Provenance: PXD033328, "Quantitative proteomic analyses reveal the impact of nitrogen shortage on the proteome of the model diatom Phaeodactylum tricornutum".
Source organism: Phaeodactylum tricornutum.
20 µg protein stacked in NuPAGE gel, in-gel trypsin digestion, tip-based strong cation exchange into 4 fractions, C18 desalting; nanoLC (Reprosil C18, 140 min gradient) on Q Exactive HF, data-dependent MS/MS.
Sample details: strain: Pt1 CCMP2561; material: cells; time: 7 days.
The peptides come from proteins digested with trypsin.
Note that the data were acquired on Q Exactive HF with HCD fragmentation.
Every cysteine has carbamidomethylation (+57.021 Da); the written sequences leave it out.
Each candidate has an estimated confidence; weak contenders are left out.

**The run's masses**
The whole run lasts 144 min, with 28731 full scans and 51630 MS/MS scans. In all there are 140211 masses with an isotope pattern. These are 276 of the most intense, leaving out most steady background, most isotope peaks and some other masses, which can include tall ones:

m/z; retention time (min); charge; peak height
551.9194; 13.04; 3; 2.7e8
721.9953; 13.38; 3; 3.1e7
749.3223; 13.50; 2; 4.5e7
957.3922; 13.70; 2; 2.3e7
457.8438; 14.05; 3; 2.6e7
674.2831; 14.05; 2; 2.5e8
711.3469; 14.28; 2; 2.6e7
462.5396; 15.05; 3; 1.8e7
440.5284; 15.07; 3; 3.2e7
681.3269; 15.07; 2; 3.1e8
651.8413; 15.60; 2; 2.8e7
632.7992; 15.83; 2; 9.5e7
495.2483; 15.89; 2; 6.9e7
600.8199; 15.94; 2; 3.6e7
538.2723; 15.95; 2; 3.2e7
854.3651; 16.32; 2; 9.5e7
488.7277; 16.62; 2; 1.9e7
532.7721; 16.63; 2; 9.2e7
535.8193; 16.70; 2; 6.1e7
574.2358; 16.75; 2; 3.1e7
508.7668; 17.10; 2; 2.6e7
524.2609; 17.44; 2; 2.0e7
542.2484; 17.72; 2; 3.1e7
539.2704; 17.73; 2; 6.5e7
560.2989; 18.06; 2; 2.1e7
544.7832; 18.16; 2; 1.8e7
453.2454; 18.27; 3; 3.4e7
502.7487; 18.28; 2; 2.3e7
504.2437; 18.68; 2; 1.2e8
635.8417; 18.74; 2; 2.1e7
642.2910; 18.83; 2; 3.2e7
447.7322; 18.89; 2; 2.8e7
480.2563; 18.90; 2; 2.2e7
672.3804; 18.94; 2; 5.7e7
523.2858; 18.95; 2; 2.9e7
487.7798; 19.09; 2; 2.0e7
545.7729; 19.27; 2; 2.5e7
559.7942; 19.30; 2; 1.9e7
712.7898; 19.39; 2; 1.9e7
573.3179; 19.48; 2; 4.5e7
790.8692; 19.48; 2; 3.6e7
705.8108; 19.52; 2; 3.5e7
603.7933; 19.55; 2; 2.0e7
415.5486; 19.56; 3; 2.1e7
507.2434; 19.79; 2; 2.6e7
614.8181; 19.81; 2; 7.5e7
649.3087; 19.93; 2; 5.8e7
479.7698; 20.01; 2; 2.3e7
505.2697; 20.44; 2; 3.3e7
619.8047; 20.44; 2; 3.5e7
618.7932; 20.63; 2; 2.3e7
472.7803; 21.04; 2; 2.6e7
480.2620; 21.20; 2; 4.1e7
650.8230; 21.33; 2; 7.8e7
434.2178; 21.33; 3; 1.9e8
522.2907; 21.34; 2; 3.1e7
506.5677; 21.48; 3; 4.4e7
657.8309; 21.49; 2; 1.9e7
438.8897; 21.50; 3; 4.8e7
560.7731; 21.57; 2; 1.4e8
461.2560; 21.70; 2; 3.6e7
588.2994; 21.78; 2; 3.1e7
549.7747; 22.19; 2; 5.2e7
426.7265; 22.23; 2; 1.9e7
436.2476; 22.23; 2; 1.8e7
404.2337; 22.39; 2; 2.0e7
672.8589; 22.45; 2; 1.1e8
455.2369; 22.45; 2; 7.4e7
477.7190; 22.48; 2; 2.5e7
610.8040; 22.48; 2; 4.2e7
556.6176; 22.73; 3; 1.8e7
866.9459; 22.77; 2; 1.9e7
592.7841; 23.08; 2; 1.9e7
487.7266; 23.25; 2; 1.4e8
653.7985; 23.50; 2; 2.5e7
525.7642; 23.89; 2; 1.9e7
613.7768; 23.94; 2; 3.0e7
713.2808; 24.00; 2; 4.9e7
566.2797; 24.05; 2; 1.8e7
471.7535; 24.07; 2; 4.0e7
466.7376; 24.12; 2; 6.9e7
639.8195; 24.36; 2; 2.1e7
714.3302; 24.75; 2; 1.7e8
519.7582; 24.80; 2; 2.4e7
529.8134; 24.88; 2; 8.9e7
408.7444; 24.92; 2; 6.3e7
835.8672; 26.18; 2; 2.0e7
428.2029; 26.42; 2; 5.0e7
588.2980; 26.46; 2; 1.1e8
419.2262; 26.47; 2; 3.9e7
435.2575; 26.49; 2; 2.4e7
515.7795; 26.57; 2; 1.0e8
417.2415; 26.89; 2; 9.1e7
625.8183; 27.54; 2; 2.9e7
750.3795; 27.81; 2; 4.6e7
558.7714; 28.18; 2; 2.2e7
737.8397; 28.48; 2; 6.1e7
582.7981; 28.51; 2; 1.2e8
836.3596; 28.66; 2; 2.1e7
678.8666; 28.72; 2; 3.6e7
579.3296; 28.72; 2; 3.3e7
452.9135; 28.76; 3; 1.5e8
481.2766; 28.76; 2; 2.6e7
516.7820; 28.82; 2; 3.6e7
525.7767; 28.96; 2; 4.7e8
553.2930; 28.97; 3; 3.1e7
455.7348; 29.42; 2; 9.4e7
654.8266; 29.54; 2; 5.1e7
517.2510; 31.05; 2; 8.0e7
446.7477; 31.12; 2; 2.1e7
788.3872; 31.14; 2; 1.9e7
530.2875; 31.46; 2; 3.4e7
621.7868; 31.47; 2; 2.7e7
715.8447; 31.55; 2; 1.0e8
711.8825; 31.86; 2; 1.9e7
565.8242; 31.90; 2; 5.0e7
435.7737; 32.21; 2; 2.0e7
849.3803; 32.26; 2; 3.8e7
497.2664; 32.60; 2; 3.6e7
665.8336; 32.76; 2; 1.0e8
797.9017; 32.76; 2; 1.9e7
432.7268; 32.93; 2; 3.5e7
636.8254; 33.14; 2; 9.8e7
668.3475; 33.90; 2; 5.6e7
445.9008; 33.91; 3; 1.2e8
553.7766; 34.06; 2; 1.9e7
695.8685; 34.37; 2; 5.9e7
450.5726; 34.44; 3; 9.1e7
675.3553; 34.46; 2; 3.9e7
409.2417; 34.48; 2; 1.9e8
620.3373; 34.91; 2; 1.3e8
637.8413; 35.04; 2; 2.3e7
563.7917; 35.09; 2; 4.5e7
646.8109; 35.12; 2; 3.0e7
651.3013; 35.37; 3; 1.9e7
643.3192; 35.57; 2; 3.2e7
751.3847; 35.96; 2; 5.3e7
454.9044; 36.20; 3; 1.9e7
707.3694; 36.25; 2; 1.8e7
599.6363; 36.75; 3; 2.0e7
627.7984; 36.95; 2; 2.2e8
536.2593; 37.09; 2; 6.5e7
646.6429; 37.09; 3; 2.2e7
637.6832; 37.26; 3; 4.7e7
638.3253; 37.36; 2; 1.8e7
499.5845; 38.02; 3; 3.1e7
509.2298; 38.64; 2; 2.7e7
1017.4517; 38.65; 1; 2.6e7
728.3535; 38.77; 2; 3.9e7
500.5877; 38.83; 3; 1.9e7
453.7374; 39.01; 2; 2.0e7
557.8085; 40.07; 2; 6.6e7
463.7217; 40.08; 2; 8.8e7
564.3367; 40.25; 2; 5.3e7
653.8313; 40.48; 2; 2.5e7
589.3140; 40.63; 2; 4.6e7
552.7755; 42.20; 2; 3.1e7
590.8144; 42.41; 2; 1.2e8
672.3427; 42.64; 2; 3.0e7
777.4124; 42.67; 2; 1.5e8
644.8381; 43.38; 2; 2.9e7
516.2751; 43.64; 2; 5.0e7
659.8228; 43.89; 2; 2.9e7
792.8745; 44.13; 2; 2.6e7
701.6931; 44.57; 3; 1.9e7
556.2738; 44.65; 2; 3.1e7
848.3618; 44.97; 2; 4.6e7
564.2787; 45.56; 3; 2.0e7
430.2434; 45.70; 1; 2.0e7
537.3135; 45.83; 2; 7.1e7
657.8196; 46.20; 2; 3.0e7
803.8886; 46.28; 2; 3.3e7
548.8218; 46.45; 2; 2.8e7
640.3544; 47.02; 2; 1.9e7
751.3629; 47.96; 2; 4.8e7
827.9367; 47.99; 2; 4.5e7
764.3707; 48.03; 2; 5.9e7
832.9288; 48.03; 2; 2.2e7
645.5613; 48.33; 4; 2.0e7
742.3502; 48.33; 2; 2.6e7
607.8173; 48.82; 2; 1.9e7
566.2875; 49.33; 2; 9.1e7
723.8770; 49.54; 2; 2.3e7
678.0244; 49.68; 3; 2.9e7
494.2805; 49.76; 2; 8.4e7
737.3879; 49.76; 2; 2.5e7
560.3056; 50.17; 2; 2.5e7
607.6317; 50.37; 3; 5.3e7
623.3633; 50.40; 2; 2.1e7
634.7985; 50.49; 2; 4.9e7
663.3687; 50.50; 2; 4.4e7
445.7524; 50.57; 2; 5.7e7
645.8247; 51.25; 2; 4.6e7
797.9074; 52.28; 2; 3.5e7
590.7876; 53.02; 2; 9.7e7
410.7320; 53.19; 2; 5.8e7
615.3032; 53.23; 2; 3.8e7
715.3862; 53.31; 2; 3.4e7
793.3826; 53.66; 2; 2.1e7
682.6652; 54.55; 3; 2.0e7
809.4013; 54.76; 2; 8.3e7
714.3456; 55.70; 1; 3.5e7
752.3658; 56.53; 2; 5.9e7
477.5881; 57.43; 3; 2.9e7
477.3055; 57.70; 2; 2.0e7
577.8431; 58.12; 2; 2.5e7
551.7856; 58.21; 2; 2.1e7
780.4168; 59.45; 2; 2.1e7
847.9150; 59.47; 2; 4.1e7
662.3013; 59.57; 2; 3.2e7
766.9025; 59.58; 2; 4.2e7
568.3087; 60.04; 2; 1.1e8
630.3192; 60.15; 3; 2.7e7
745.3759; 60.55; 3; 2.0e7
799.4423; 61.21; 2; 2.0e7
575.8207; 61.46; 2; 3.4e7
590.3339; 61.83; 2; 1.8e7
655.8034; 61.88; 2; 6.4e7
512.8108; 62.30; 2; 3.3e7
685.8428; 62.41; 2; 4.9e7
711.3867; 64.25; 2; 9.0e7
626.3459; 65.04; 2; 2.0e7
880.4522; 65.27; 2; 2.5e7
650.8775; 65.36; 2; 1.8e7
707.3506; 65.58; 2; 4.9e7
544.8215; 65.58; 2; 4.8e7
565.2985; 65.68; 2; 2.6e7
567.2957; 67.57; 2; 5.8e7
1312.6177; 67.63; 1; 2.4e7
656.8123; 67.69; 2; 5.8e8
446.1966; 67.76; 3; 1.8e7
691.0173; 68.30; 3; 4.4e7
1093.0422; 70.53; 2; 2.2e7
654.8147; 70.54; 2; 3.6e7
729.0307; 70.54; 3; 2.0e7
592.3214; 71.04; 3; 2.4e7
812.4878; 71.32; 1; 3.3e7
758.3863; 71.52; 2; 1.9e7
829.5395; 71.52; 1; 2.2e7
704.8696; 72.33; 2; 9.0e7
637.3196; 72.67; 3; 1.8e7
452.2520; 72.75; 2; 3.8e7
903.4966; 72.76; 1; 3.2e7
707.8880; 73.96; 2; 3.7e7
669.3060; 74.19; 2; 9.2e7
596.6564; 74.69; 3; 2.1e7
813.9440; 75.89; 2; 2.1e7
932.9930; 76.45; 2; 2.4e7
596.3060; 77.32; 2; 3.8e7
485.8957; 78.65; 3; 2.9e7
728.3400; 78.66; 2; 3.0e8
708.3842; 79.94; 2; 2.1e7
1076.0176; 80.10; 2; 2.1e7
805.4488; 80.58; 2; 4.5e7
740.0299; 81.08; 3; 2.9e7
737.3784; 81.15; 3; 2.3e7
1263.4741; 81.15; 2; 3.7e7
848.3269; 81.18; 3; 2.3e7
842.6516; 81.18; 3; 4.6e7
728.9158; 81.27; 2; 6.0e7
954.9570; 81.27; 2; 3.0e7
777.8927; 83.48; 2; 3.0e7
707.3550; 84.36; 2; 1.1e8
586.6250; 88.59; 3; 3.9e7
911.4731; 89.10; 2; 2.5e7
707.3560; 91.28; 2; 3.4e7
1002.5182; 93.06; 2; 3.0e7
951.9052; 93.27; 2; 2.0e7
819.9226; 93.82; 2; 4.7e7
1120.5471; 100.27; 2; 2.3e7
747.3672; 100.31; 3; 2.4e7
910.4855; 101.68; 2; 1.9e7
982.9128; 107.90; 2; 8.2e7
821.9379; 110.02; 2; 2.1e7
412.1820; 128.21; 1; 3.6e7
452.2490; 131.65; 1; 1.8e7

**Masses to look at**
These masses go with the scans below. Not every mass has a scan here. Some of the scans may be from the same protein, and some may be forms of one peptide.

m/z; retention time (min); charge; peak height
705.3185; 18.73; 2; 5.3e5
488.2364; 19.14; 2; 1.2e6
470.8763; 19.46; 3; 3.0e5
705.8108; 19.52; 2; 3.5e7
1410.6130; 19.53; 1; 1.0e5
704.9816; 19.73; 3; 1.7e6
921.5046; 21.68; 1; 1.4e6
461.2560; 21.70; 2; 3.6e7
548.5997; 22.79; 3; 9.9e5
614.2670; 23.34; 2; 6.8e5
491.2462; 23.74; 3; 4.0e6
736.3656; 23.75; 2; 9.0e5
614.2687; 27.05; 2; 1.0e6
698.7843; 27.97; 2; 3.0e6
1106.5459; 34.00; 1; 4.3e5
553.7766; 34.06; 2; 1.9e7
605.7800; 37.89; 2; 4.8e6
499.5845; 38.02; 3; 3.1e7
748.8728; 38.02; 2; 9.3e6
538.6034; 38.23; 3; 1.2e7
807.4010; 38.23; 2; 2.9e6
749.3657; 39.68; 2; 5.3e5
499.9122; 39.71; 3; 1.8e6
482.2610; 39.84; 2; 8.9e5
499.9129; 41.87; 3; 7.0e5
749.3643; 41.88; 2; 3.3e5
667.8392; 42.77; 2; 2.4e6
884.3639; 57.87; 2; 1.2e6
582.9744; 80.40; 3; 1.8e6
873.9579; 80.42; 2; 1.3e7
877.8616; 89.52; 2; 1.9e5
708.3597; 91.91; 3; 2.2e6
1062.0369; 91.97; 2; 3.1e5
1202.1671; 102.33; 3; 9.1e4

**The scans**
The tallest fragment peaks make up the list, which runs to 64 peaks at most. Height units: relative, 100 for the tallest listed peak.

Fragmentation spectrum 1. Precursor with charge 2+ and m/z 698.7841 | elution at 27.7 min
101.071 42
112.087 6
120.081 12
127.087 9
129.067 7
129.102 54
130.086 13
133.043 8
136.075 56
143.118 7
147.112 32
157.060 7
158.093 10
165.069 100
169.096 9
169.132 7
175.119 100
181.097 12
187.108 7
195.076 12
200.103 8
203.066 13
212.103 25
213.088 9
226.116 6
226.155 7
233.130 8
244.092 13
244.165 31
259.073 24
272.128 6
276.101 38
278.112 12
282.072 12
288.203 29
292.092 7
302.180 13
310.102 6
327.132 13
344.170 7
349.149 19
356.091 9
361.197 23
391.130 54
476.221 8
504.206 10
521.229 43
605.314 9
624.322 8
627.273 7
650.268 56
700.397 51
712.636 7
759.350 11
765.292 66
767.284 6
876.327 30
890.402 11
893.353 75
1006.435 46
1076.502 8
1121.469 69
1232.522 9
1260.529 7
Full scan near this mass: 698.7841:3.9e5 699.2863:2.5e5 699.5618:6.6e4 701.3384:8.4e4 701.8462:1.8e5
Peak assignments: 175.119 y1, 361.197 y2, 521.229 y3, 650.268 y4, 765.292 y5, 893.353 y6, 1006.435 y7, 1121.469 y8, 276.101 b2, 391.130 b3, 504.206 b4, 876.327 b7, 158.093 y1-17, 344.170 y2-17, 1232.522 y9-17, 212.103 b2-64, 259.073 b2-17, 244.092 int. QD, 101.071 immonium Q, 112.087 immonium R-17, 133.043 immonium C(cam)
Ranking: {"M[Oxidation]QDIQDECWR": "almost certain"}
From: GLNA, glutamine synthase (GLNA, B7G6Q6)

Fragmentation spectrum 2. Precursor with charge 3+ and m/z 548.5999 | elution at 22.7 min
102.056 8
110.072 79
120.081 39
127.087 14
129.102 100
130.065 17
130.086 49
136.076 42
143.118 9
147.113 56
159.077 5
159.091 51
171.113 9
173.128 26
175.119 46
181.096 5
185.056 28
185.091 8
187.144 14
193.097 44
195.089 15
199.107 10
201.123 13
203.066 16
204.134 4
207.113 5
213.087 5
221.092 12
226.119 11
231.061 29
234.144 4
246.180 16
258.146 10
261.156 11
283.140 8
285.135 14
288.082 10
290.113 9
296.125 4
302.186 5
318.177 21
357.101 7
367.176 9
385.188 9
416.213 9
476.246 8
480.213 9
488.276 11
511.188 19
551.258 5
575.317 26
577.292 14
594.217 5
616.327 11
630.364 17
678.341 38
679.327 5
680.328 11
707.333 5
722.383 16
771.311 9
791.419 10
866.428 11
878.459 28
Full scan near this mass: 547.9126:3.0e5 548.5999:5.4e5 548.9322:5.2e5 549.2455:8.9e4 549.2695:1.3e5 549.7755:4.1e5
Peak assignments: 147.113 y1, 246.180 y2, 630.364 y5, 195.089 b2, 511.188 b6, 771.311 b8, 129.102 y1-18, 130.086 y1-17, 367.176 int. PTW-18, 385.188 int. PTW, 110.072 immonium H, 159.091 immonium W
Ranking: {"HGGSGDM[Oxidation]LKDPTWVK": "highly likely"}
From: GLNA, glutamine synthase (GLNA, B7G6Q6)

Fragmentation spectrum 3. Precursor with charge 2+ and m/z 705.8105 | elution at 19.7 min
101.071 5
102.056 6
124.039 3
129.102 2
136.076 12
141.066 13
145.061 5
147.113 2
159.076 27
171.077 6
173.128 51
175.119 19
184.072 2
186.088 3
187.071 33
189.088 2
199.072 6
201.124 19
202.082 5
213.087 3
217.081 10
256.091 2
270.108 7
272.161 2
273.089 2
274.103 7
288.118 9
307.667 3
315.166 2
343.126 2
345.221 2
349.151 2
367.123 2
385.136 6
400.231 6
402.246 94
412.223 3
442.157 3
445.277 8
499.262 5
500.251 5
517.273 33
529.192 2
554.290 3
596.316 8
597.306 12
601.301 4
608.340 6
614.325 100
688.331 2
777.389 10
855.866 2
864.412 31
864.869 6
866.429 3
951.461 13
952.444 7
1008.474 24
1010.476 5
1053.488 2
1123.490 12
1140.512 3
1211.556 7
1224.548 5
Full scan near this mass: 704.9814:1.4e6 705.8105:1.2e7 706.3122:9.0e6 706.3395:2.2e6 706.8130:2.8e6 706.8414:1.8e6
Peak assignments: 175.119 y1, 345.221 y3, 402.246 y4, 517.273 y5, 614.325 y6, 777.389 y7, 864.412 y8, 951.461 y9, 1008.474 y10, 1123.490 y11, 1224.548 y12, 187.071 b2, 288.118 b3, 500.251 y5-17, 270.108 b3-18, 385.136 b4-18, 442.157 b5-18, 529.192 b6-18, 159.076 a2, 145.061 int. GS, 189.088 int. TD-28, 199.072 int. TD-18, 213.087 int. PN[Deamidated], 217.081 int. TD, 256.091 int. TDG-18, 274.103 int. TDG, 102.056 immonium E, 136.076 immonium Y
Ranking: {"GETDGSSYPN[Deamidated]GGLR": "almost certain"}
From: GLNA, glutamine synthase (GLNA, B7G6Q6)

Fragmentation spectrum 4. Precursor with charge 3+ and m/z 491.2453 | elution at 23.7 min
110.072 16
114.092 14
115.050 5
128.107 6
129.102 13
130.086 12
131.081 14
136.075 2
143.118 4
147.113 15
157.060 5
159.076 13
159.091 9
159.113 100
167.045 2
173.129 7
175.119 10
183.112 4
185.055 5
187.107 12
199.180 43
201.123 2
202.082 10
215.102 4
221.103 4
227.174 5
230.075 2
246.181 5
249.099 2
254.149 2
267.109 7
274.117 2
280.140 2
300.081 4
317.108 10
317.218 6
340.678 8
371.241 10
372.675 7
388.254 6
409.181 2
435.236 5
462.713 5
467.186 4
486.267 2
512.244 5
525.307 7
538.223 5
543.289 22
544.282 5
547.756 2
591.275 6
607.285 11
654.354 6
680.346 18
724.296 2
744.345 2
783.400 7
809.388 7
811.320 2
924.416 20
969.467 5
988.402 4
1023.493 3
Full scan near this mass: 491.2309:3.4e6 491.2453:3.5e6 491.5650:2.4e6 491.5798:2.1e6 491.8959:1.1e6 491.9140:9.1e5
Peak assignments: 175.119 y1, 435.236 y3, 607.285 y5, 744.345 y6, 372.675 y6^2, 988.402 y8, 227.174 b2, 371.241 y3-64, 486.267 y4-64, 543.289 y5-64, 680.346 y6-64, 340.678 y6-64^2, 809.388 y7-64, 924.416 y8-64, 199.180 a2, 110.072 immonium H
Ranking: {"IISAVDEHGDLM[Oxidation]R": "more likely than not"}
From: GLNA, glutamine synthase (GLNA, B7G6Q6), if the peptide is right

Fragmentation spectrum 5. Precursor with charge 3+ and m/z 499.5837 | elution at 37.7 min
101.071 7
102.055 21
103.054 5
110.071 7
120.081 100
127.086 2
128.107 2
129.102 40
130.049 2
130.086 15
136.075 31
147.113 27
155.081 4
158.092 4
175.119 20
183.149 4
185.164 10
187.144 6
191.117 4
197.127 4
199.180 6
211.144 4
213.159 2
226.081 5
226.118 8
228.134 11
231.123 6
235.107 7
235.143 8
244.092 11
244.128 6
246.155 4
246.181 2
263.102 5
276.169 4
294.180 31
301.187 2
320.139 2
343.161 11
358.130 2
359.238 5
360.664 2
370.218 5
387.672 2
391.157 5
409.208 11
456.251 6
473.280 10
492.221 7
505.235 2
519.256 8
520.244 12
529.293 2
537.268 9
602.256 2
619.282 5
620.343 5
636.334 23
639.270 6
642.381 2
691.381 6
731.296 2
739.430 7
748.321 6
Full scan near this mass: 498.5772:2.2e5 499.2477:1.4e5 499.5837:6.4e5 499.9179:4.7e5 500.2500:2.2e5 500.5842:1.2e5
Peak assignments: 147.113 y1, 294.180 y2, 409.208 y3, 537.268 y4, 636.334 y5, 263.102 b2, 505.235 b4, 619.282 b5, 748.321 b6, 129.102 y1-18, 130.086 y1-17, 276.169 y2-18, 519.256 y4-18, 520.244 y4-17, 602.256 b5-17, 731.296 b6-17, 235.107 a2, 185.164 int. IV-28, 213.159 int. IV, 226.081 int. NE-18, 228.134 int. VQ, 244.092 int. NE, 244.128 int. DK, 343.161 int. VQD, 391.157 int. QDF, 101.071 immonium Q, 102.055 immonium E, 120.081 immonium F
Ranking: {"FDKNNEIVQDFK": "almost certain"}
From: GLNA, glutamine synthase (GLNA, B7G6Q6)

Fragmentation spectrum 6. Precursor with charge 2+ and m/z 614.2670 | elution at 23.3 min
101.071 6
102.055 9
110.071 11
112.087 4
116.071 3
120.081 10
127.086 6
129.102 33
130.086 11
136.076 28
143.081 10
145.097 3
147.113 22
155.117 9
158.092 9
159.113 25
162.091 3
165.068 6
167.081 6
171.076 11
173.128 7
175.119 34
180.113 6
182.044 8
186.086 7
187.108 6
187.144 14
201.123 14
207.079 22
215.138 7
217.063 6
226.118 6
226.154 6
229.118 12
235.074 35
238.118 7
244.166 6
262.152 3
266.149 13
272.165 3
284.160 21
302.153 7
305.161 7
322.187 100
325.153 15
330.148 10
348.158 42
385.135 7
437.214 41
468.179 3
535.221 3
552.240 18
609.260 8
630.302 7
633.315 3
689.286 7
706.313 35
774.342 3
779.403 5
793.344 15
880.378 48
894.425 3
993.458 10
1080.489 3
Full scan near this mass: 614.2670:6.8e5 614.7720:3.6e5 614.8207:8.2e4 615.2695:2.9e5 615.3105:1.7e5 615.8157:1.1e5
Peak assignments: 175.119 y1, 322.187 y2, 437.214 y3, 552.240 y4, 609.260 y5, 706.313 y6, 793.344 y7, 880.378 y8, 993.458 y9, 1080.489 y10, 235.074 b2, 348.158 b3, 158.092 y1-17, 305.161 y2-17, 689.286 y6-17, 171.076 b2-64, 217.063 b2-18, 284.160 b3-64, 330.148 b3-18, 207.079 a2, 173.128 int. SI-28, 201.123 int. SI, 385.135 int. PGN[Deamidated]D, 112.087 immonium R-17, 120.081 immonium F
Ranking: {"M[Oxidation]SISSPGN[Deamidated]DFR": "almost certain"}
From: GLNA, glutamine synthase (GLNA, B7G6Q6)

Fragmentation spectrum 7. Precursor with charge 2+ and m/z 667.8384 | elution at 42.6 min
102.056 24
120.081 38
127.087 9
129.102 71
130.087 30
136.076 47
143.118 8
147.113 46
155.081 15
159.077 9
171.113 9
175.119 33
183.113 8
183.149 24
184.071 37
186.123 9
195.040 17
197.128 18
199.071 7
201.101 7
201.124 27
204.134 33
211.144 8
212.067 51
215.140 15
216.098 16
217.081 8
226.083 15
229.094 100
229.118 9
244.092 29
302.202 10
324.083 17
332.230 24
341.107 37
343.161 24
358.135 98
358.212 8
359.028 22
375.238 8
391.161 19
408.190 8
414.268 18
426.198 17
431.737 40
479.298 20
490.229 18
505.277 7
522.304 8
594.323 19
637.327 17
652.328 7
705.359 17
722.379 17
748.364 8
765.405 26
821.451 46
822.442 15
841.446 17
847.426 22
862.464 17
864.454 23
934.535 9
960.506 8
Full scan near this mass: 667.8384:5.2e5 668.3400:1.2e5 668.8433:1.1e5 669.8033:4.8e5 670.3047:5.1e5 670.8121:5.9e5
Peak assignments: 147.113 y1, 204.134 y2, 375.238 y3, 522.304 y4, 637.327 y5, 864.454 y7, 229.094 b2, 358.135 b3, 129.102 y1-18, 130.087 y1-17, 186.123 y2-18, 358.212 y3-17, 505.277 y4-17, 748.364 y6-17, 847.426 y7-17, 960.506 y8-17, 212.067 b2-17, 341.107 b3-17, 201.101 a2, 343.161 int. VQD, 391.161 int. QDF, 490.229 int. VQDF, 102.056 immonium E, 120.081 immonium F
Ranking: {"NNEIVQDFK[Carbamyl]GK": "about even"}
From: GLNA, glutamine synthase (GLNA, B7G6Q6), if the peptide is right

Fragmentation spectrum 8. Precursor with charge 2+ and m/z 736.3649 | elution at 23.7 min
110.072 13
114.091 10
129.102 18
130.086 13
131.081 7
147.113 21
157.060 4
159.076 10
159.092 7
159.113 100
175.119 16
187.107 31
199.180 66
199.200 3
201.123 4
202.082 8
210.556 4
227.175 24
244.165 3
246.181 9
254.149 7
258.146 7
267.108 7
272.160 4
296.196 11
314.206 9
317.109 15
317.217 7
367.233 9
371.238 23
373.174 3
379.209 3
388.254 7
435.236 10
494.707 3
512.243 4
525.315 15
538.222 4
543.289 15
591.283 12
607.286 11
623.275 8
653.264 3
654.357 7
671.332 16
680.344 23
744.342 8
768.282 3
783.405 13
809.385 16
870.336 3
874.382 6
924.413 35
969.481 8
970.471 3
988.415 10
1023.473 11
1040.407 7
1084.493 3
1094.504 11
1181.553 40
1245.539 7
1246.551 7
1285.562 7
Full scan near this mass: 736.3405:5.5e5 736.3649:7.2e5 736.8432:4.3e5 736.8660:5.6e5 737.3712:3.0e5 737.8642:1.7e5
Peak assignments: 175.119 y1, 435.236 y3, 607.286 y5, 744.342 y6, 988.415 y8, 494.707 y8^2, 1245.539 y11, 623.275 y11^2, 227.175 b2, 314.206 b3, 371.238 y3-64, 543.289 y5-64, 680.344 y6-64, 809.385 y7-64, 924.413 y8-64, 1181.553 y11-64, 591.283 y11-64^2, 296.196 b3-18, 367.233 b4-18, 199.180 a2, 254.149 int. ISA-18, 272.160 int. ISA, 110.072 immonium H, 1246.551 y11 iso1
Ranking: {"IISAVDEHGDLM[Oxidation]R": "almost certain"}
From: GLNA, glutamine synthase (GLNA, B7G6Q6)

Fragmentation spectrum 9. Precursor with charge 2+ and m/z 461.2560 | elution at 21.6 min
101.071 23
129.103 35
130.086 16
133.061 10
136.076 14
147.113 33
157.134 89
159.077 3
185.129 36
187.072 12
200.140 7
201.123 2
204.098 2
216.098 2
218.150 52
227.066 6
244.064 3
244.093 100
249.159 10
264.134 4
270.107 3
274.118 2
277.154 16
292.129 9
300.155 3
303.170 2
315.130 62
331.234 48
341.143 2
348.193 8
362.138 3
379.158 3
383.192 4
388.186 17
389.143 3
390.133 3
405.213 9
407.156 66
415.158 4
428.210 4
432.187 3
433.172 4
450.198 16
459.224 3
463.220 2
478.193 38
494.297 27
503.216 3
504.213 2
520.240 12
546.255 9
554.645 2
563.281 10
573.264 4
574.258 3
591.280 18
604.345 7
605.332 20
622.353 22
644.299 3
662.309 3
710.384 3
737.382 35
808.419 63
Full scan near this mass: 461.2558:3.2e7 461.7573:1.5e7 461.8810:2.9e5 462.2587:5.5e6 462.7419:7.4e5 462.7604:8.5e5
Peak assignments: 147.113 y1, 218.150 y2, 331.234 y3, 494.297 y4, 622.353 y5, 737.382 y6, 808.419 y7, 185.129 b2, 300.155 b3, 428.210 b4, 591.280 b5, 129.103 y1-18, 130.086 y1-17, 200.140 y2-18, 201.123 y2-17, 605.332 y5-17, 303.170 y5-17^2, 573.264 b5-18, 157.134 a2, 563.281 a5, 159.077 int. AD-28, 187.072 int. AD, 216.098 int. DQ-28, 244.093 int. DQ, 249.159 int. YL-28, 264.134 int. QY-28, 277.154 int. YL, 292.129 int. QY, 315.130 int. ADQ, 348.193 int. YLA, 405.213 int. QYL, 407.156 int. DQY, 478.193 int. ADQY, 520.240 int. DQYL, 101.071 immonium Q, 136.076 immonium Y
Ranking: {"IADQYLAK": "almost certain"}
From: GLNA, glutamine synthase (GLNA, B7G6Q6)

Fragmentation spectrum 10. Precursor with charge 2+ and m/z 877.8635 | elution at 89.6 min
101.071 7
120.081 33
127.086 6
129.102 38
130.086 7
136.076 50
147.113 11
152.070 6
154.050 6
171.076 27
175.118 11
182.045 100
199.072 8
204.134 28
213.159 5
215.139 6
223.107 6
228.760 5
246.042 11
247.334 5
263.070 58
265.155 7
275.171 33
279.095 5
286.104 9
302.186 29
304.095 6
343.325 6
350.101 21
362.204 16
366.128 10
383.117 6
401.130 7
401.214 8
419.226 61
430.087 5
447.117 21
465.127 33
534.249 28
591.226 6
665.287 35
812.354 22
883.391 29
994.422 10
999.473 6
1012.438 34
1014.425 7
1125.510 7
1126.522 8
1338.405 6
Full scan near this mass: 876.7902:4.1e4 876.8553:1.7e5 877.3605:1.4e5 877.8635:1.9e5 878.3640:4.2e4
Peak assignments: 147.113 y1, 204.134 y2, 275.171 y3, 362.204 y4, 419.226 y5, 534.249 y6, 665.287 y7, 812.354 y8, 883.391 y9, 1012.438 y10, 1125.510 y11, 263.070 b2, 350.101 b3, 465.127 b4, 129.102 y1-18, 130.086 y1-17, 401.214 y5-18, 994.422 y10-18, 199.072 b2-64, 286.104 b3-64, 401.130 b4-64, 447.117 b4-18, 279.095 int. DY, 304.095 int. MN[Deamidated]G, 366.128 int. SDY, 120.081 immonium F, 136.076 immonium Y, 1126.522 y11 iso1
Ranking: {"DM[Oxidation]SDYIEAFMN[Deamidated]GSAGK via the M+2 peak": "highly likely"}
From: GLNA, glutamine synthase (GLNA, B7G6Q6)

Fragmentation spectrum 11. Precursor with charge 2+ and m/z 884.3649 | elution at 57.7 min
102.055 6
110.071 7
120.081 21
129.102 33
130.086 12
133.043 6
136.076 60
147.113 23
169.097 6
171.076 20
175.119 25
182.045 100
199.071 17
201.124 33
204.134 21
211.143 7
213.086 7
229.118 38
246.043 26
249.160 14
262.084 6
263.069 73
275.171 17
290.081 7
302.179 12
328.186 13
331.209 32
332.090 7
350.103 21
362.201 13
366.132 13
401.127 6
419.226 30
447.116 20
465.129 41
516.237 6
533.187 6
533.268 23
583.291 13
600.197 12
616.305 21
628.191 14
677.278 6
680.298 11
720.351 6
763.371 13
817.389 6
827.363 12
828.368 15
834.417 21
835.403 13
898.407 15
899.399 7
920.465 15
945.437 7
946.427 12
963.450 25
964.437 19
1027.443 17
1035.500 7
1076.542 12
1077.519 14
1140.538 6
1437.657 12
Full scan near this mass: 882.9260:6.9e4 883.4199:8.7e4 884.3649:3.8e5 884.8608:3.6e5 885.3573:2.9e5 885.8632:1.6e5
Peak assignments: 147.113 y1, 204.134 y2, 275.171 y3, 362.201 y4, 419.226 y5, 533.268 y6, 680.298 y7, 827.363 y8, 898.407 y9, 1027.443 y10, 1140.538 y11, 263.069 b2, 350.103 b3, 465.129 b4, 628.191 b5, 129.102 y1-18, 130.086 y1-17, 516.237 y6-17, 616.305 y7-64, 763.371 y8-64, 963.450 y10-64, 1076.542 y11-64, 199.071 b2-64, 332.090 b3-18, 401.127 b4-64, 447.116 b4-18, 677.278 b6-64, 600.197 a5, 262.084 int. M[Oxidation]N, 366.132 int. SDY, 102.055 immonium E, 120.081 immonium F, 136.076 immonium Y
Ranking: {"DM[Oxidation]SDYIEAFM[Oxidation]NGSAGK": "almost certain"}
From: GLNA, glutamine synthase (GLNA, B7G6Q6)

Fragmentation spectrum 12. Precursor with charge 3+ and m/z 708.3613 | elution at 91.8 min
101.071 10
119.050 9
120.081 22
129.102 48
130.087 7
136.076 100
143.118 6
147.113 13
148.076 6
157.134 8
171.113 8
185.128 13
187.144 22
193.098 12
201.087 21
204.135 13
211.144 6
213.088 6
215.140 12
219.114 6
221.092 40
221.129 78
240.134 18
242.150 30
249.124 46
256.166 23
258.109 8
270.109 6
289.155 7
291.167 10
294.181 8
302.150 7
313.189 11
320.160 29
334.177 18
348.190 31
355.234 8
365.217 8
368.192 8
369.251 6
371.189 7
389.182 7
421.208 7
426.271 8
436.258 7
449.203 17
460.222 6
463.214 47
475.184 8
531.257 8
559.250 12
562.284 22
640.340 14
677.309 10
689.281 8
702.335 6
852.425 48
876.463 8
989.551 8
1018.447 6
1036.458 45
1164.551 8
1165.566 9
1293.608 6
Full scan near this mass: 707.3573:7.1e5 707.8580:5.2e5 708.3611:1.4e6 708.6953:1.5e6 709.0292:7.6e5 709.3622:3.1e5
Peak assignments: 147.113 y1, 204.135 y2, 291.167 y3, 348.190 y4, 463.214 y5, 562.284 y6, 677.309 y7, 1036.458 y10, 1164.551 y11, 1293.608 y12, 221.092 b2, 334.177 b3, 129.102 y1-18, 130.087 y1-17, 1018.447 y10-18, 193.098 a2, 242.150 int. GLA, 256.166 int. LAA, 313.189 int. GLAA, 355.234 int. LLQ, 369.251 int. LAAL, 426.271 int. ALLQ, 475.184 int. PFDD, 689.281 int. PFDDVN[Deamidated], 101.071 immonium Q, 120.081 immonium F, 136.076 immonium Y
Ranking: {"YGLAALLQEKPFDDVN[Deamidated]GSGK": "almost certain"}
From: GLNA, glutamine synthase (GLNA, B7G6Q6)

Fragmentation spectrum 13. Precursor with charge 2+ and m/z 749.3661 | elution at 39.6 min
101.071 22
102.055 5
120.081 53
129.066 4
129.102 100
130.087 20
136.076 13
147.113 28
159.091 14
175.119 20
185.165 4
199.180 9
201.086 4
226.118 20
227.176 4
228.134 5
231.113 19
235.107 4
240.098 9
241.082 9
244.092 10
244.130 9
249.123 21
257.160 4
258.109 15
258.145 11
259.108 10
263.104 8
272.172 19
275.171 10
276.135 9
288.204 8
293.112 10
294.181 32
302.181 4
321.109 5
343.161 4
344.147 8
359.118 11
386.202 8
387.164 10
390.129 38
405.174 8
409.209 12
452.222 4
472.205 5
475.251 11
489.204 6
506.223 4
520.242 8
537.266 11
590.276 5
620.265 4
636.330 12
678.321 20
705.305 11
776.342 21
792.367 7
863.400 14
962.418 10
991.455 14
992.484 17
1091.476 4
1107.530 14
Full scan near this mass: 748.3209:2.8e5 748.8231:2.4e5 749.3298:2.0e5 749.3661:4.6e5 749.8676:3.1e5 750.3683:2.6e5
Compared with scan 5, this peptide measures about 0.99 Da heavier. Recurring here: that scan's b2, y1, y2, y3, y4 and y5. Moved by the same mass: scan 5's b4 to 506.223, b5 to 620.265.
Peak assignments: 147.113 y1, 294.181 y2, 409.209 y3, 537.266 y4, 636.330 y5, 1107.530 y9, 263.104 b2, 506.223 b4, 620.265 b5, 129.102 y1-18, 130.087 y1-17, 520.242 y4-17, 489.204 b4-17, 235.107 a2, 343.161 int. VQD, 359.118 int. N[Deamidated]NE, 472.205 int. N[Deamidated]NEI, 101.071 immonium Q, 102.055 immonium E, 120.081 immonium F
Ranking: {"FDKN[Deamidated]NEIVQDFK": "highly likely", "FDKNN[Deamidated]EIVQDFK": "less likely"}
Same sequence; the site is what is uncertain.
From: GLNA, glutamine synthase (GLNA, B7G6Q6)

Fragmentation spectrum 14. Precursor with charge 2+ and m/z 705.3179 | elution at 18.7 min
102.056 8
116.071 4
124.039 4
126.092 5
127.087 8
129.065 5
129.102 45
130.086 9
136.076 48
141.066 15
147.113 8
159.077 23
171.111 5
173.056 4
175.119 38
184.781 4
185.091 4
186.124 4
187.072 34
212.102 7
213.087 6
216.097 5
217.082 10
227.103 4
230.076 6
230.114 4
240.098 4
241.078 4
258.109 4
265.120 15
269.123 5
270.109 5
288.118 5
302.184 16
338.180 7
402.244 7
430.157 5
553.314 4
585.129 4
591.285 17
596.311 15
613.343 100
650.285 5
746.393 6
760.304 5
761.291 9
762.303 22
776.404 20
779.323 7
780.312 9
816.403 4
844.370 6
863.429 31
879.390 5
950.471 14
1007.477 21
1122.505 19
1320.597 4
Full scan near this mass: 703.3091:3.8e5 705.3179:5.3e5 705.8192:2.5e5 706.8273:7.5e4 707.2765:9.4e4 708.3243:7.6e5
Relative to scan 3, the neutral mass is about 0.99 Da lighter. Shared peaks include scan 3's b2, b3, y1 and y4. Moved by the same mass: that scan's y6 to 613.343, y7 to 776.404, y8 to 863.429, y9 to 950.471, y10 to 1007.477.
Peak assignments: 175.119 y1, 402.244 y4, 613.343 y6, 776.404 y7, 863.429 y8, 950.471 y9, 1007.477 y10, 1122.505 y11, 187.072 b2, 288.118 b3, 596.311 y6-17, 270.109 b3-18, 159.077 a2, 171.111 int. GL, 173.056 int. DG, 212.102 int. PN, 217.082 int. TD, 269.123 int. PNG, 102.056 immonium E, 136.076 immonium Y
Ranking: {"GETDGSSYPNGGLR": "almost certain"}
From: GLNA, glutamine synthase (GLNA, B7G6Q6)

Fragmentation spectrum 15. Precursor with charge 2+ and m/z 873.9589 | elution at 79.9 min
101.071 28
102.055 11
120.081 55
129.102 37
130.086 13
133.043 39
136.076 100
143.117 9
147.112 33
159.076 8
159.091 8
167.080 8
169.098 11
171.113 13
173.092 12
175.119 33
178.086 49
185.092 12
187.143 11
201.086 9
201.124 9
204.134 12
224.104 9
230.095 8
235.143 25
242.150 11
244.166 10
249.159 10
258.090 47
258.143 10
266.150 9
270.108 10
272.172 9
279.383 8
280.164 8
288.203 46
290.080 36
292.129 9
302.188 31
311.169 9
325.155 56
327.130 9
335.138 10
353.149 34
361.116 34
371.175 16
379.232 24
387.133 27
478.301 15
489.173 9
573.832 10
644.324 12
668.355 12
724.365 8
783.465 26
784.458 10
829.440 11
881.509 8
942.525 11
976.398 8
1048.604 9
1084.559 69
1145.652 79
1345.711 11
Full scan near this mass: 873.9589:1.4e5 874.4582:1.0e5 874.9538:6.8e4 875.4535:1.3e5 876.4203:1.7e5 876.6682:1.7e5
Peak assignments: 147.112 y1, 204.134 y2, 668.355 y6, 1048.604 y10, 1145.652 y11, 171.113 b2, 242.150 b3, 129.102 y1-18, 130.086 y1-17, 143.117 a2, 266.150 int. APP, 361.116 int. ACE, 379.232 int. PPAI, 478.301 int. PPAIV, 102.055 immonium E, 133.043 immonium C(cam), 136.076 immonium Y
Ranking: {"LGACEAPPAIVSTYLGK": "almost certain"}
From: GLNA, glutamine synthase (GLNA, B7G6Q6)

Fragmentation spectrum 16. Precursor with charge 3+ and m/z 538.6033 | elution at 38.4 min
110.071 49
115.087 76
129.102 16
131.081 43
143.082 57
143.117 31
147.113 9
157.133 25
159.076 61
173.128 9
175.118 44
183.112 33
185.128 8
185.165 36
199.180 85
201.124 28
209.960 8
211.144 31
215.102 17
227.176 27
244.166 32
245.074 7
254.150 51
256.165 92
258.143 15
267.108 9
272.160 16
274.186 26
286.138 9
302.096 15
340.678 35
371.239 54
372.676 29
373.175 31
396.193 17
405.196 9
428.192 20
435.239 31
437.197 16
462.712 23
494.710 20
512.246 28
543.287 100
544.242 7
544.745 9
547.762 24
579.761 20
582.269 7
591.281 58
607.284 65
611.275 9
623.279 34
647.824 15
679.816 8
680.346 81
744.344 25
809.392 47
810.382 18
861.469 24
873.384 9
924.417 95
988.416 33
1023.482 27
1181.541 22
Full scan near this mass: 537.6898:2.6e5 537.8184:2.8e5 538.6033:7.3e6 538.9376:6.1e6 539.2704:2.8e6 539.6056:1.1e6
Relative to scan 8, the neutral mass is about 142.07 Da heavier. The peaks in common include that scan's y1, y3, y5, y6, y8, y8^2 and y11^2.
Peak assignments: 175.118 y1, 435.239 y3, 607.284 y5, 744.344 y6, 372.676 y6^2, 873.384 y7, 437.197 y7^2, 988.416 y8, 494.710 y8^2, 544.242 y9^2, 579.761 y10^2, 623.279 y11^2, 679.816 y12^2, 143.082 b2, 256.165 b3, 371.239 y3-64, 543.287 y5-64, 680.346 y6-64, 340.678 y6-64^2, 809.392 y7-64, 405.196 y7-64^2, 428.192 y7-18^2, 924.417 y8-64, 462.712 y8-64^2, 1023.482 y9-64, 512.246 y9-64^2, 547.762 y10-64^2, 591.281 y11-64^2, 647.824 y12-64^2, 115.087 a2, 254.150 int. ISA-18, 258.143 int. SAV, 272.160 int. ISA, 286.138 int. AVD, 110.071 immonium H, 544.745 y9^2 iso1
Ranking: {"AAIISAVDEHGDLM[Oxidation]R": "almost certain"}
From: GLNA, glutamine synthase (GLNA, B7G6Q6)

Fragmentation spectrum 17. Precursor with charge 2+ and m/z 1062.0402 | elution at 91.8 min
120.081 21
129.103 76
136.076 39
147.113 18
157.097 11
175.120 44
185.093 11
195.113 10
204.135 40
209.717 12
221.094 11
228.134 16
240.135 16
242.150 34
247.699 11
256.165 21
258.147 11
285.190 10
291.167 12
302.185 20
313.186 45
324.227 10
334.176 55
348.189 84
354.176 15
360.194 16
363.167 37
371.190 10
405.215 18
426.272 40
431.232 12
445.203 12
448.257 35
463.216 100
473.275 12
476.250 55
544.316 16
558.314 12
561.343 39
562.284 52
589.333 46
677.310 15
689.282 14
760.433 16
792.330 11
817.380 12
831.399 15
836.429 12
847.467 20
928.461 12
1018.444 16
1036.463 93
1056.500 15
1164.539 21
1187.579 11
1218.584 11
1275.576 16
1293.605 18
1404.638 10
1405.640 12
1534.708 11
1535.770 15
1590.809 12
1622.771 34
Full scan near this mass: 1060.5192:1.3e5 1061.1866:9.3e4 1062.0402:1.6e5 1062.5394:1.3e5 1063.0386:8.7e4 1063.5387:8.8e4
The same neutral mass as scan 12, at another charge and at about the same time. Shared peaks include scan 12's y3, y4, y5, y6, y7, y10, y11 and y12.
Peak assignments: 147.113 y1, 204.135 y2, 291.167 y3, 348.189 y4, 463.216 y5, 562.284 y6, 677.310 y7, 792.330 y8, 1036.463 y10, 1164.539 y11, 1293.605 y12, 221.094 b2, 334.176 b3, 405.215 b4, 476.250 b5, 589.333 b6, 544.316 b10^2, 129.103 y1-18, 445.203 y5-18, 1018.444 y10-18, 1275.576 y12-18, 1404.638 y13-17, 448.257 a5, 561.343 a6, 240.135 int. EK-18, 242.150 int. LQ, 256.165 int. LAA, 258.147 int. EK, 313.186 int. GLAA, 371.190 int. LQE, 426.272 int. ALLQ, 689.282 int. PFDDVN[Deamidated], 120.081 immonium F, 136.076 immonium Y, 1405.640 y13-17 iso1
Ranking: {"YGLAALLQEKPFDDVN[Deamidated]GSGK": "almost certain"}
From: GLNA, glutamine synthase (GLNA, B7G6Q6)

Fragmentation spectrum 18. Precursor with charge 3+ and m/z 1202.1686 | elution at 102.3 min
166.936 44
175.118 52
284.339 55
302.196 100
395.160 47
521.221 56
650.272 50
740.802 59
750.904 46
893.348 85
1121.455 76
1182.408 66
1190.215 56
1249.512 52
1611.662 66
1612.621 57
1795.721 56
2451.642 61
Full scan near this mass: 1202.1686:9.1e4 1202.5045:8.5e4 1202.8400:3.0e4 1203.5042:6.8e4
Relative to scan 1, this peptide measures about 2207.93 Da heavier. Shared peaks include scan 1's y1, y3, y4, y6 and y8.
Peak assignments: 175.118 y1, 521.221 y3, 650.272 y4, 893.348 y6, 1121.455 y8, 1249.512 y9, 1795.721 y14, 1182.408 b10
Ranking: {"GQEM[Oxidation]SDHYM[Oxidation]APLSSATAALACMQDIQDECWR": "highly likely"}
From: GLNA, glutamine synthase (GLNA, B7G6Q6)

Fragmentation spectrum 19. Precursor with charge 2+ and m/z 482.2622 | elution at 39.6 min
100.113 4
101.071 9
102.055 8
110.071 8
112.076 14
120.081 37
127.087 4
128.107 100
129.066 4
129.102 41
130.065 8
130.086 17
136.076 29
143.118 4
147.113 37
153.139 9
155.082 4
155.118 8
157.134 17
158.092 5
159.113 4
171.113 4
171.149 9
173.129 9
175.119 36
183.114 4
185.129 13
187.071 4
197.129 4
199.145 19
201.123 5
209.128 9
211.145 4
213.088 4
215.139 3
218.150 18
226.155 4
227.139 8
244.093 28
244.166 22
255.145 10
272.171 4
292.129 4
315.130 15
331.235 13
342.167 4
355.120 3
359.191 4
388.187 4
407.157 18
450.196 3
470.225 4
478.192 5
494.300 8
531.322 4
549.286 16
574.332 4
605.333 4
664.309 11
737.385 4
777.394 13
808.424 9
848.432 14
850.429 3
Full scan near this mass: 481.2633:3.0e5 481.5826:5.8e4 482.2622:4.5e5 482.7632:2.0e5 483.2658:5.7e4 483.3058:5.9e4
Compared with scan 9, this peptide measures about 42.01 Da heavier. Shared peaks include that scan's y1, y2, y3, y4, y6 and y7. Shifted by that mass: scan 9's b2 to 227.139, b3 to 342.167, b4 to 470.225.
Peak assignments: 147.113 y1, 218.150 y2, 331.235 y3, 494.300 y4, 737.385 y6, 808.424 y7, 227.139 b2, 342.167 b3, 470.225 b4, 129.102 y1-18, 130.086 y1-17, 201.123 y2-17, 605.333 y5-17, 209.128 b2-18, 128.107 a1, 199.145 a2, 315.130 int. ADQ, 407.157 int. DQY, 478.192 int. ADQY, 101.071 immonium Q, 136.076 immonium Y
Ranking: {"[Acetyl]-IADQYLAK": "highly likely"}
From: GLNA, glutamine synthase (GLNA, B7G6Q6)

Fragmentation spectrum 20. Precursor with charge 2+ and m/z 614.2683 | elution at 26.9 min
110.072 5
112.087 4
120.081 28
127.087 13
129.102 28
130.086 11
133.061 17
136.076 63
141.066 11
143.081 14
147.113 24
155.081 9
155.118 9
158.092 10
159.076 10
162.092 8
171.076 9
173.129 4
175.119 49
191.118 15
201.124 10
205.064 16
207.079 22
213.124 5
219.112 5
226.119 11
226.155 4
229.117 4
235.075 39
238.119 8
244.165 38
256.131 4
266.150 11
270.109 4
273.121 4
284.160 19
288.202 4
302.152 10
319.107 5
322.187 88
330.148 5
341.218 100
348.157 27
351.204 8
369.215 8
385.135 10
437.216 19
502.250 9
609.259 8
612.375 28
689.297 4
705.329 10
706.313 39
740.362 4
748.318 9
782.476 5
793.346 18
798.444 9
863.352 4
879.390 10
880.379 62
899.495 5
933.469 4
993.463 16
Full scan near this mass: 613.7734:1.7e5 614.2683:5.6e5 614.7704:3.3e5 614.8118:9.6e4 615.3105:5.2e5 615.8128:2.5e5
Same precursor as scan 6, but 4 min later. Shared peaks include that scan's y1, y2, y3, y5, y6, y7, y8 and y9.
Peak assignments: 175.119 y1, 322.187 y2, 437.216 y3, 609.259 y5, 706.313 y6, 793.346 y7, 880.379 y8, 993.463 y9, 235.075 b2, 348.157 b3, 158.092 y1-17, 863.352 y8-17, 171.076 b2-64, 284.160 b3-64, 330.148 b3-18, 207.079 a2, 127.087 int. PG-28, 155.081 int. PG, 173.129 int. SI-28, 201.124 int. SI, 270.109 int. PGN[Deamidated], 385.135 int. PGN[Deamidated]D, 112.087 immonium R-17, 120.081 immonium F
Ranking: {"M[Oxidation]SISSPGN[Deamidated]DFR": "almost certain"}
From: GLNA, glutamine synthase (GLNA, B7G6Q6)

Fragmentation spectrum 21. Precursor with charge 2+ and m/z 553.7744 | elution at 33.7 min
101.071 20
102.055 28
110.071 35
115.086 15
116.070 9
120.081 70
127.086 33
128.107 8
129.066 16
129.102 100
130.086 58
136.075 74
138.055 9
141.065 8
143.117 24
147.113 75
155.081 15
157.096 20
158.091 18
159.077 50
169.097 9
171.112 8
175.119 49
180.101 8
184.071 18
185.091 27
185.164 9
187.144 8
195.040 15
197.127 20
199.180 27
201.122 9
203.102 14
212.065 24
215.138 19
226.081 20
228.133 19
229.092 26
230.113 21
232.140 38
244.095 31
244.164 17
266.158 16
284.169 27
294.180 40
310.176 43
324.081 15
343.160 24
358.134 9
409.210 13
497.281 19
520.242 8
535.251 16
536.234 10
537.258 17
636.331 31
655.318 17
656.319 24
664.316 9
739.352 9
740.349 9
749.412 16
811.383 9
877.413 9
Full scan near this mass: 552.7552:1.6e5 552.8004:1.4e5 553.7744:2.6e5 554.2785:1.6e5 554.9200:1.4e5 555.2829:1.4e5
Relative to scan 5, the neutral mass is about 390.20 Da lighter. The peaks in common include that scan's y1, y2, y3, y4 and y5. Moved by the same mass: that scan's b5 to 229.092 (b2 here), b6 to 358.134 (b3 here).
Peak assignments: 147.113 y1, 294.180 y2, 409.210 y3, 537.258 y4, 636.331 y5, 749.412 y6, 229.092 b2, 358.134 b3, 129.102 y1-18, 130.086 y1-17, 520.242 y4-17, 212.065 b2-17, 343.160 int. VQD, 101.071 immonium Q, 102.055 immonium E, 120.081 immonium F
Ranking: {"NNEIVQDFK": "highly likely"}
From: GLNA, glutamine synthase (GLNA, B7G6Q6)

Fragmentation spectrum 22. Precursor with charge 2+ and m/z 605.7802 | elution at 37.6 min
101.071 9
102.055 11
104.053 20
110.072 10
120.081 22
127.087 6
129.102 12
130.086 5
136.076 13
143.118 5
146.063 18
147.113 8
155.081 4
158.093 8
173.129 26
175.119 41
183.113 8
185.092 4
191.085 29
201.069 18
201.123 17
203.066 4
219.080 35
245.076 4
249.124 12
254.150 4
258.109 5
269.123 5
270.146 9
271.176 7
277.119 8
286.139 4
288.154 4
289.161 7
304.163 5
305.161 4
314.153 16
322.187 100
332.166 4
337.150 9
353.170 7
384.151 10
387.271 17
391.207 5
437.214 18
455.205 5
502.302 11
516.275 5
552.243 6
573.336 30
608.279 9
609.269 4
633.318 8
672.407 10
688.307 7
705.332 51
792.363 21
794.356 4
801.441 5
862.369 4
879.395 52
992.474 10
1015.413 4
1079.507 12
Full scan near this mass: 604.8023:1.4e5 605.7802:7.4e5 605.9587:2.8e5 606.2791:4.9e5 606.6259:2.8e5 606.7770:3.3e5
Against scan 6, the neutral mass is about 16.97 Da lighter. The peaks in common include that scan's y1, y2 and y3.
Peak assignments: 175.119 y1, 322.187 y2, 437.214 y3, 608.279 y5, 705.332 y6, 353.170 y6^2, 792.363 y7, 879.395 y8, 992.474 y9, 1079.507 y10, 219.080 b2, 332.166 b3, 158.093 y1-17, 305.161 y2-17, 688.307 y6-17, 862.369 y8-17, 201.069 b2-18, 314.153 b3-18, 191.085 a2, 127.087 int. PG-28, 155.081 int. PG, 173.129 int. SI-28, 183.113 int. SI-18, 185.092 int. SP, 201.123 int. SI, 269.123 int. PGN, 270.146 int. SIS-18, 288.154 int. SIS, 384.151 int. PGND, 104.053 immonium M, 120.081 immonium F
Ranking: {"MSISSPGNDFR": "almost certain"}
From: GLNA, glutamine synthase (GLNA, B7G6Q6)
Apparently also in the isolation window: M[Oxidation]AVHQTESDEVADVLR/3 at m/z 605.96, with 387.271 y3, 455.205 b4, 502.302 y4, 573.336 y5, 672.407 y6, 801.441 y7, 1015.413 b9

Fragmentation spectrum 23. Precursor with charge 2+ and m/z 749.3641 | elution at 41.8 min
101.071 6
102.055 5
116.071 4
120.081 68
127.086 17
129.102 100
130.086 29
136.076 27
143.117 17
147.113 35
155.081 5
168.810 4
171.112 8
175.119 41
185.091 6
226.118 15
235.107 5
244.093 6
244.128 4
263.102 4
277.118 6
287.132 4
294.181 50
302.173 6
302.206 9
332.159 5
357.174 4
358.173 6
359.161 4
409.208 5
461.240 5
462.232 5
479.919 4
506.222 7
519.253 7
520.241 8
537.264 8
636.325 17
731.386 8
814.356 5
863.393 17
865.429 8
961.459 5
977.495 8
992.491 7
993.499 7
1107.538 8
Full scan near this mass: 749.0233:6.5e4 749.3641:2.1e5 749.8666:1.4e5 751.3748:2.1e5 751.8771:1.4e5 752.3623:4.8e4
The same precursor as scan 13, but 2 min later. The peaks in common include that scan's b2, b4, y1, y2, y3, y4, y5 and y9.
Peak assignments: 147.113 y1, 294.181 y2, 409.208 y3, 537.264 y4, 636.325 y5, 992.491 y8, 1107.538 y9, 263.102 b2, 506.222 b4, 961.459 b8, 129.102 y1-18, 130.086 y1-17, 519.253 y4-18, 520.241 y4-17, 235.107 a2, 244.093 int. NE, 244.128 int. DK, 357.174 int. NEI, 358.173 int. KN[Deamidated]N, 101.071 immonium Q, 102.055 immonium E, 120.081 immonium F, 993.499 y8 iso1
Ranking: {"FDKN[Deamidated]NEIVQDFK": "highly likely"}
From: GLNA, glutamine synthase (GLNA, B7G6Q6)

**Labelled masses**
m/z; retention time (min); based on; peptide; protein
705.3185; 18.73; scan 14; GETDGSSYPNGGLR; GLNA
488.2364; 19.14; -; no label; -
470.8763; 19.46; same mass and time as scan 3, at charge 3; GETDGSSYPN[Deamidated]GGLR; GLNA
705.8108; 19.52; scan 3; GETDGSSYPN[Deamidated]GGLR; GLNA
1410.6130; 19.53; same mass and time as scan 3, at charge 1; GETDGSSYPN[Deamidated]GGLR; GLNA
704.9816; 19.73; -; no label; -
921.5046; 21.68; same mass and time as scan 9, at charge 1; IADQYLAK; GLNA
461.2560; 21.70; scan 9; IADQYLAK; GLNA
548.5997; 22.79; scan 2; HGGSGDM[Oxidation]LKDPTWVK; GLNA
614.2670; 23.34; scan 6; M[Oxidation]SISSPGN[Deamidated]DFR; GLNA
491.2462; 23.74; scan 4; IISAVDEHGDLM[Oxidation]R (uncertain); GLNA, if the peptide is right
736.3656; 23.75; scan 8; IISAVDEHGDLM[Oxidation]R; GLNA
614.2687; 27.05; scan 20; M[Oxidation]SISSPGN[Deamidated]DFR; GLNA
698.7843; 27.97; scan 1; M[Oxidation]QDIQDECWR; GLNA
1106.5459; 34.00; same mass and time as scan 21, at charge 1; NNEIVQDFK; GLNA
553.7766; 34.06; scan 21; NNEIVQDFK; GLNA
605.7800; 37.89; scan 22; MSISSPGNDFR; GLNA
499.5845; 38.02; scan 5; FDKNNEIVQDFK; GLNA
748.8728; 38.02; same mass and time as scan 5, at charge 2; FDKNNEIVQDFK; GLNA
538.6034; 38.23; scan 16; AAIISAVDEHGDLM[Oxidation]R; GLNA
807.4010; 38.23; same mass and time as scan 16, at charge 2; AAIISAVDEHGDLM[Oxidation]R; GLNA
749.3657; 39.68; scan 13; FDKN[Deamidated]NEIVQDFK (site uncertain); GLNA
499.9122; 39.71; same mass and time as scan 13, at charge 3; FDKN[Deamidated]NEIVQDFK (site uncertain); GLNA
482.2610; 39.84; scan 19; [Acetyl]-IADQYLAK; GLNA
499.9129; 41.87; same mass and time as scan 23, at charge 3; FDKN[Deamidated]NEIVQDFK; GLNA
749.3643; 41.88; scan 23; FDKN[Deamidated]NEIVQDFK; GLNA
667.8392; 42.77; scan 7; NNEIVQDFK[Carbamyl]GK (only a guess); GLNA, if the peptide is right
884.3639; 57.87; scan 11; DM[Oxidation]SDYIEAFM[Oxidation]NGSAGK; GLNA
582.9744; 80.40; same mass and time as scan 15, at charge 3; LGACEAPPAIVSTYLGK; GLNA
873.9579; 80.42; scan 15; LGACEAPPAIVSTYLGK; GLNA
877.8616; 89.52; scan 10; DM[Oxidation]SDYIEAFMN[Deamidated]GSAGK via the M+2 peak; GLNA
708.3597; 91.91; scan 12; YGLAALLQEKPFDDVN[Deamidated]GSGK; GLNA
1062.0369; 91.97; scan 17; YGLAALLQEKPFDDVN[Deamidated]GSGK; GLNA
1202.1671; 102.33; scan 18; GQEM[Oxidation]SDHYM[Oxidation]APLSSATAALACMQDIQDECWR; GLNA

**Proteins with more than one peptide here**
- Scans 1, 2, 3, 5, 6, 8, 9, 10, 11, 12, 13, 14, 15, 16, 17, 18, 19, 20, 21, 22 and 23: 13 peptides of GLNA, glutamine synthase (GLNA, B7G6Q6). These scans cover residues 43-65, 114-125, 132-145, 254-284, 331-350 and 385-443 of its 716 residues. Scans 4 and 7 may belong here too.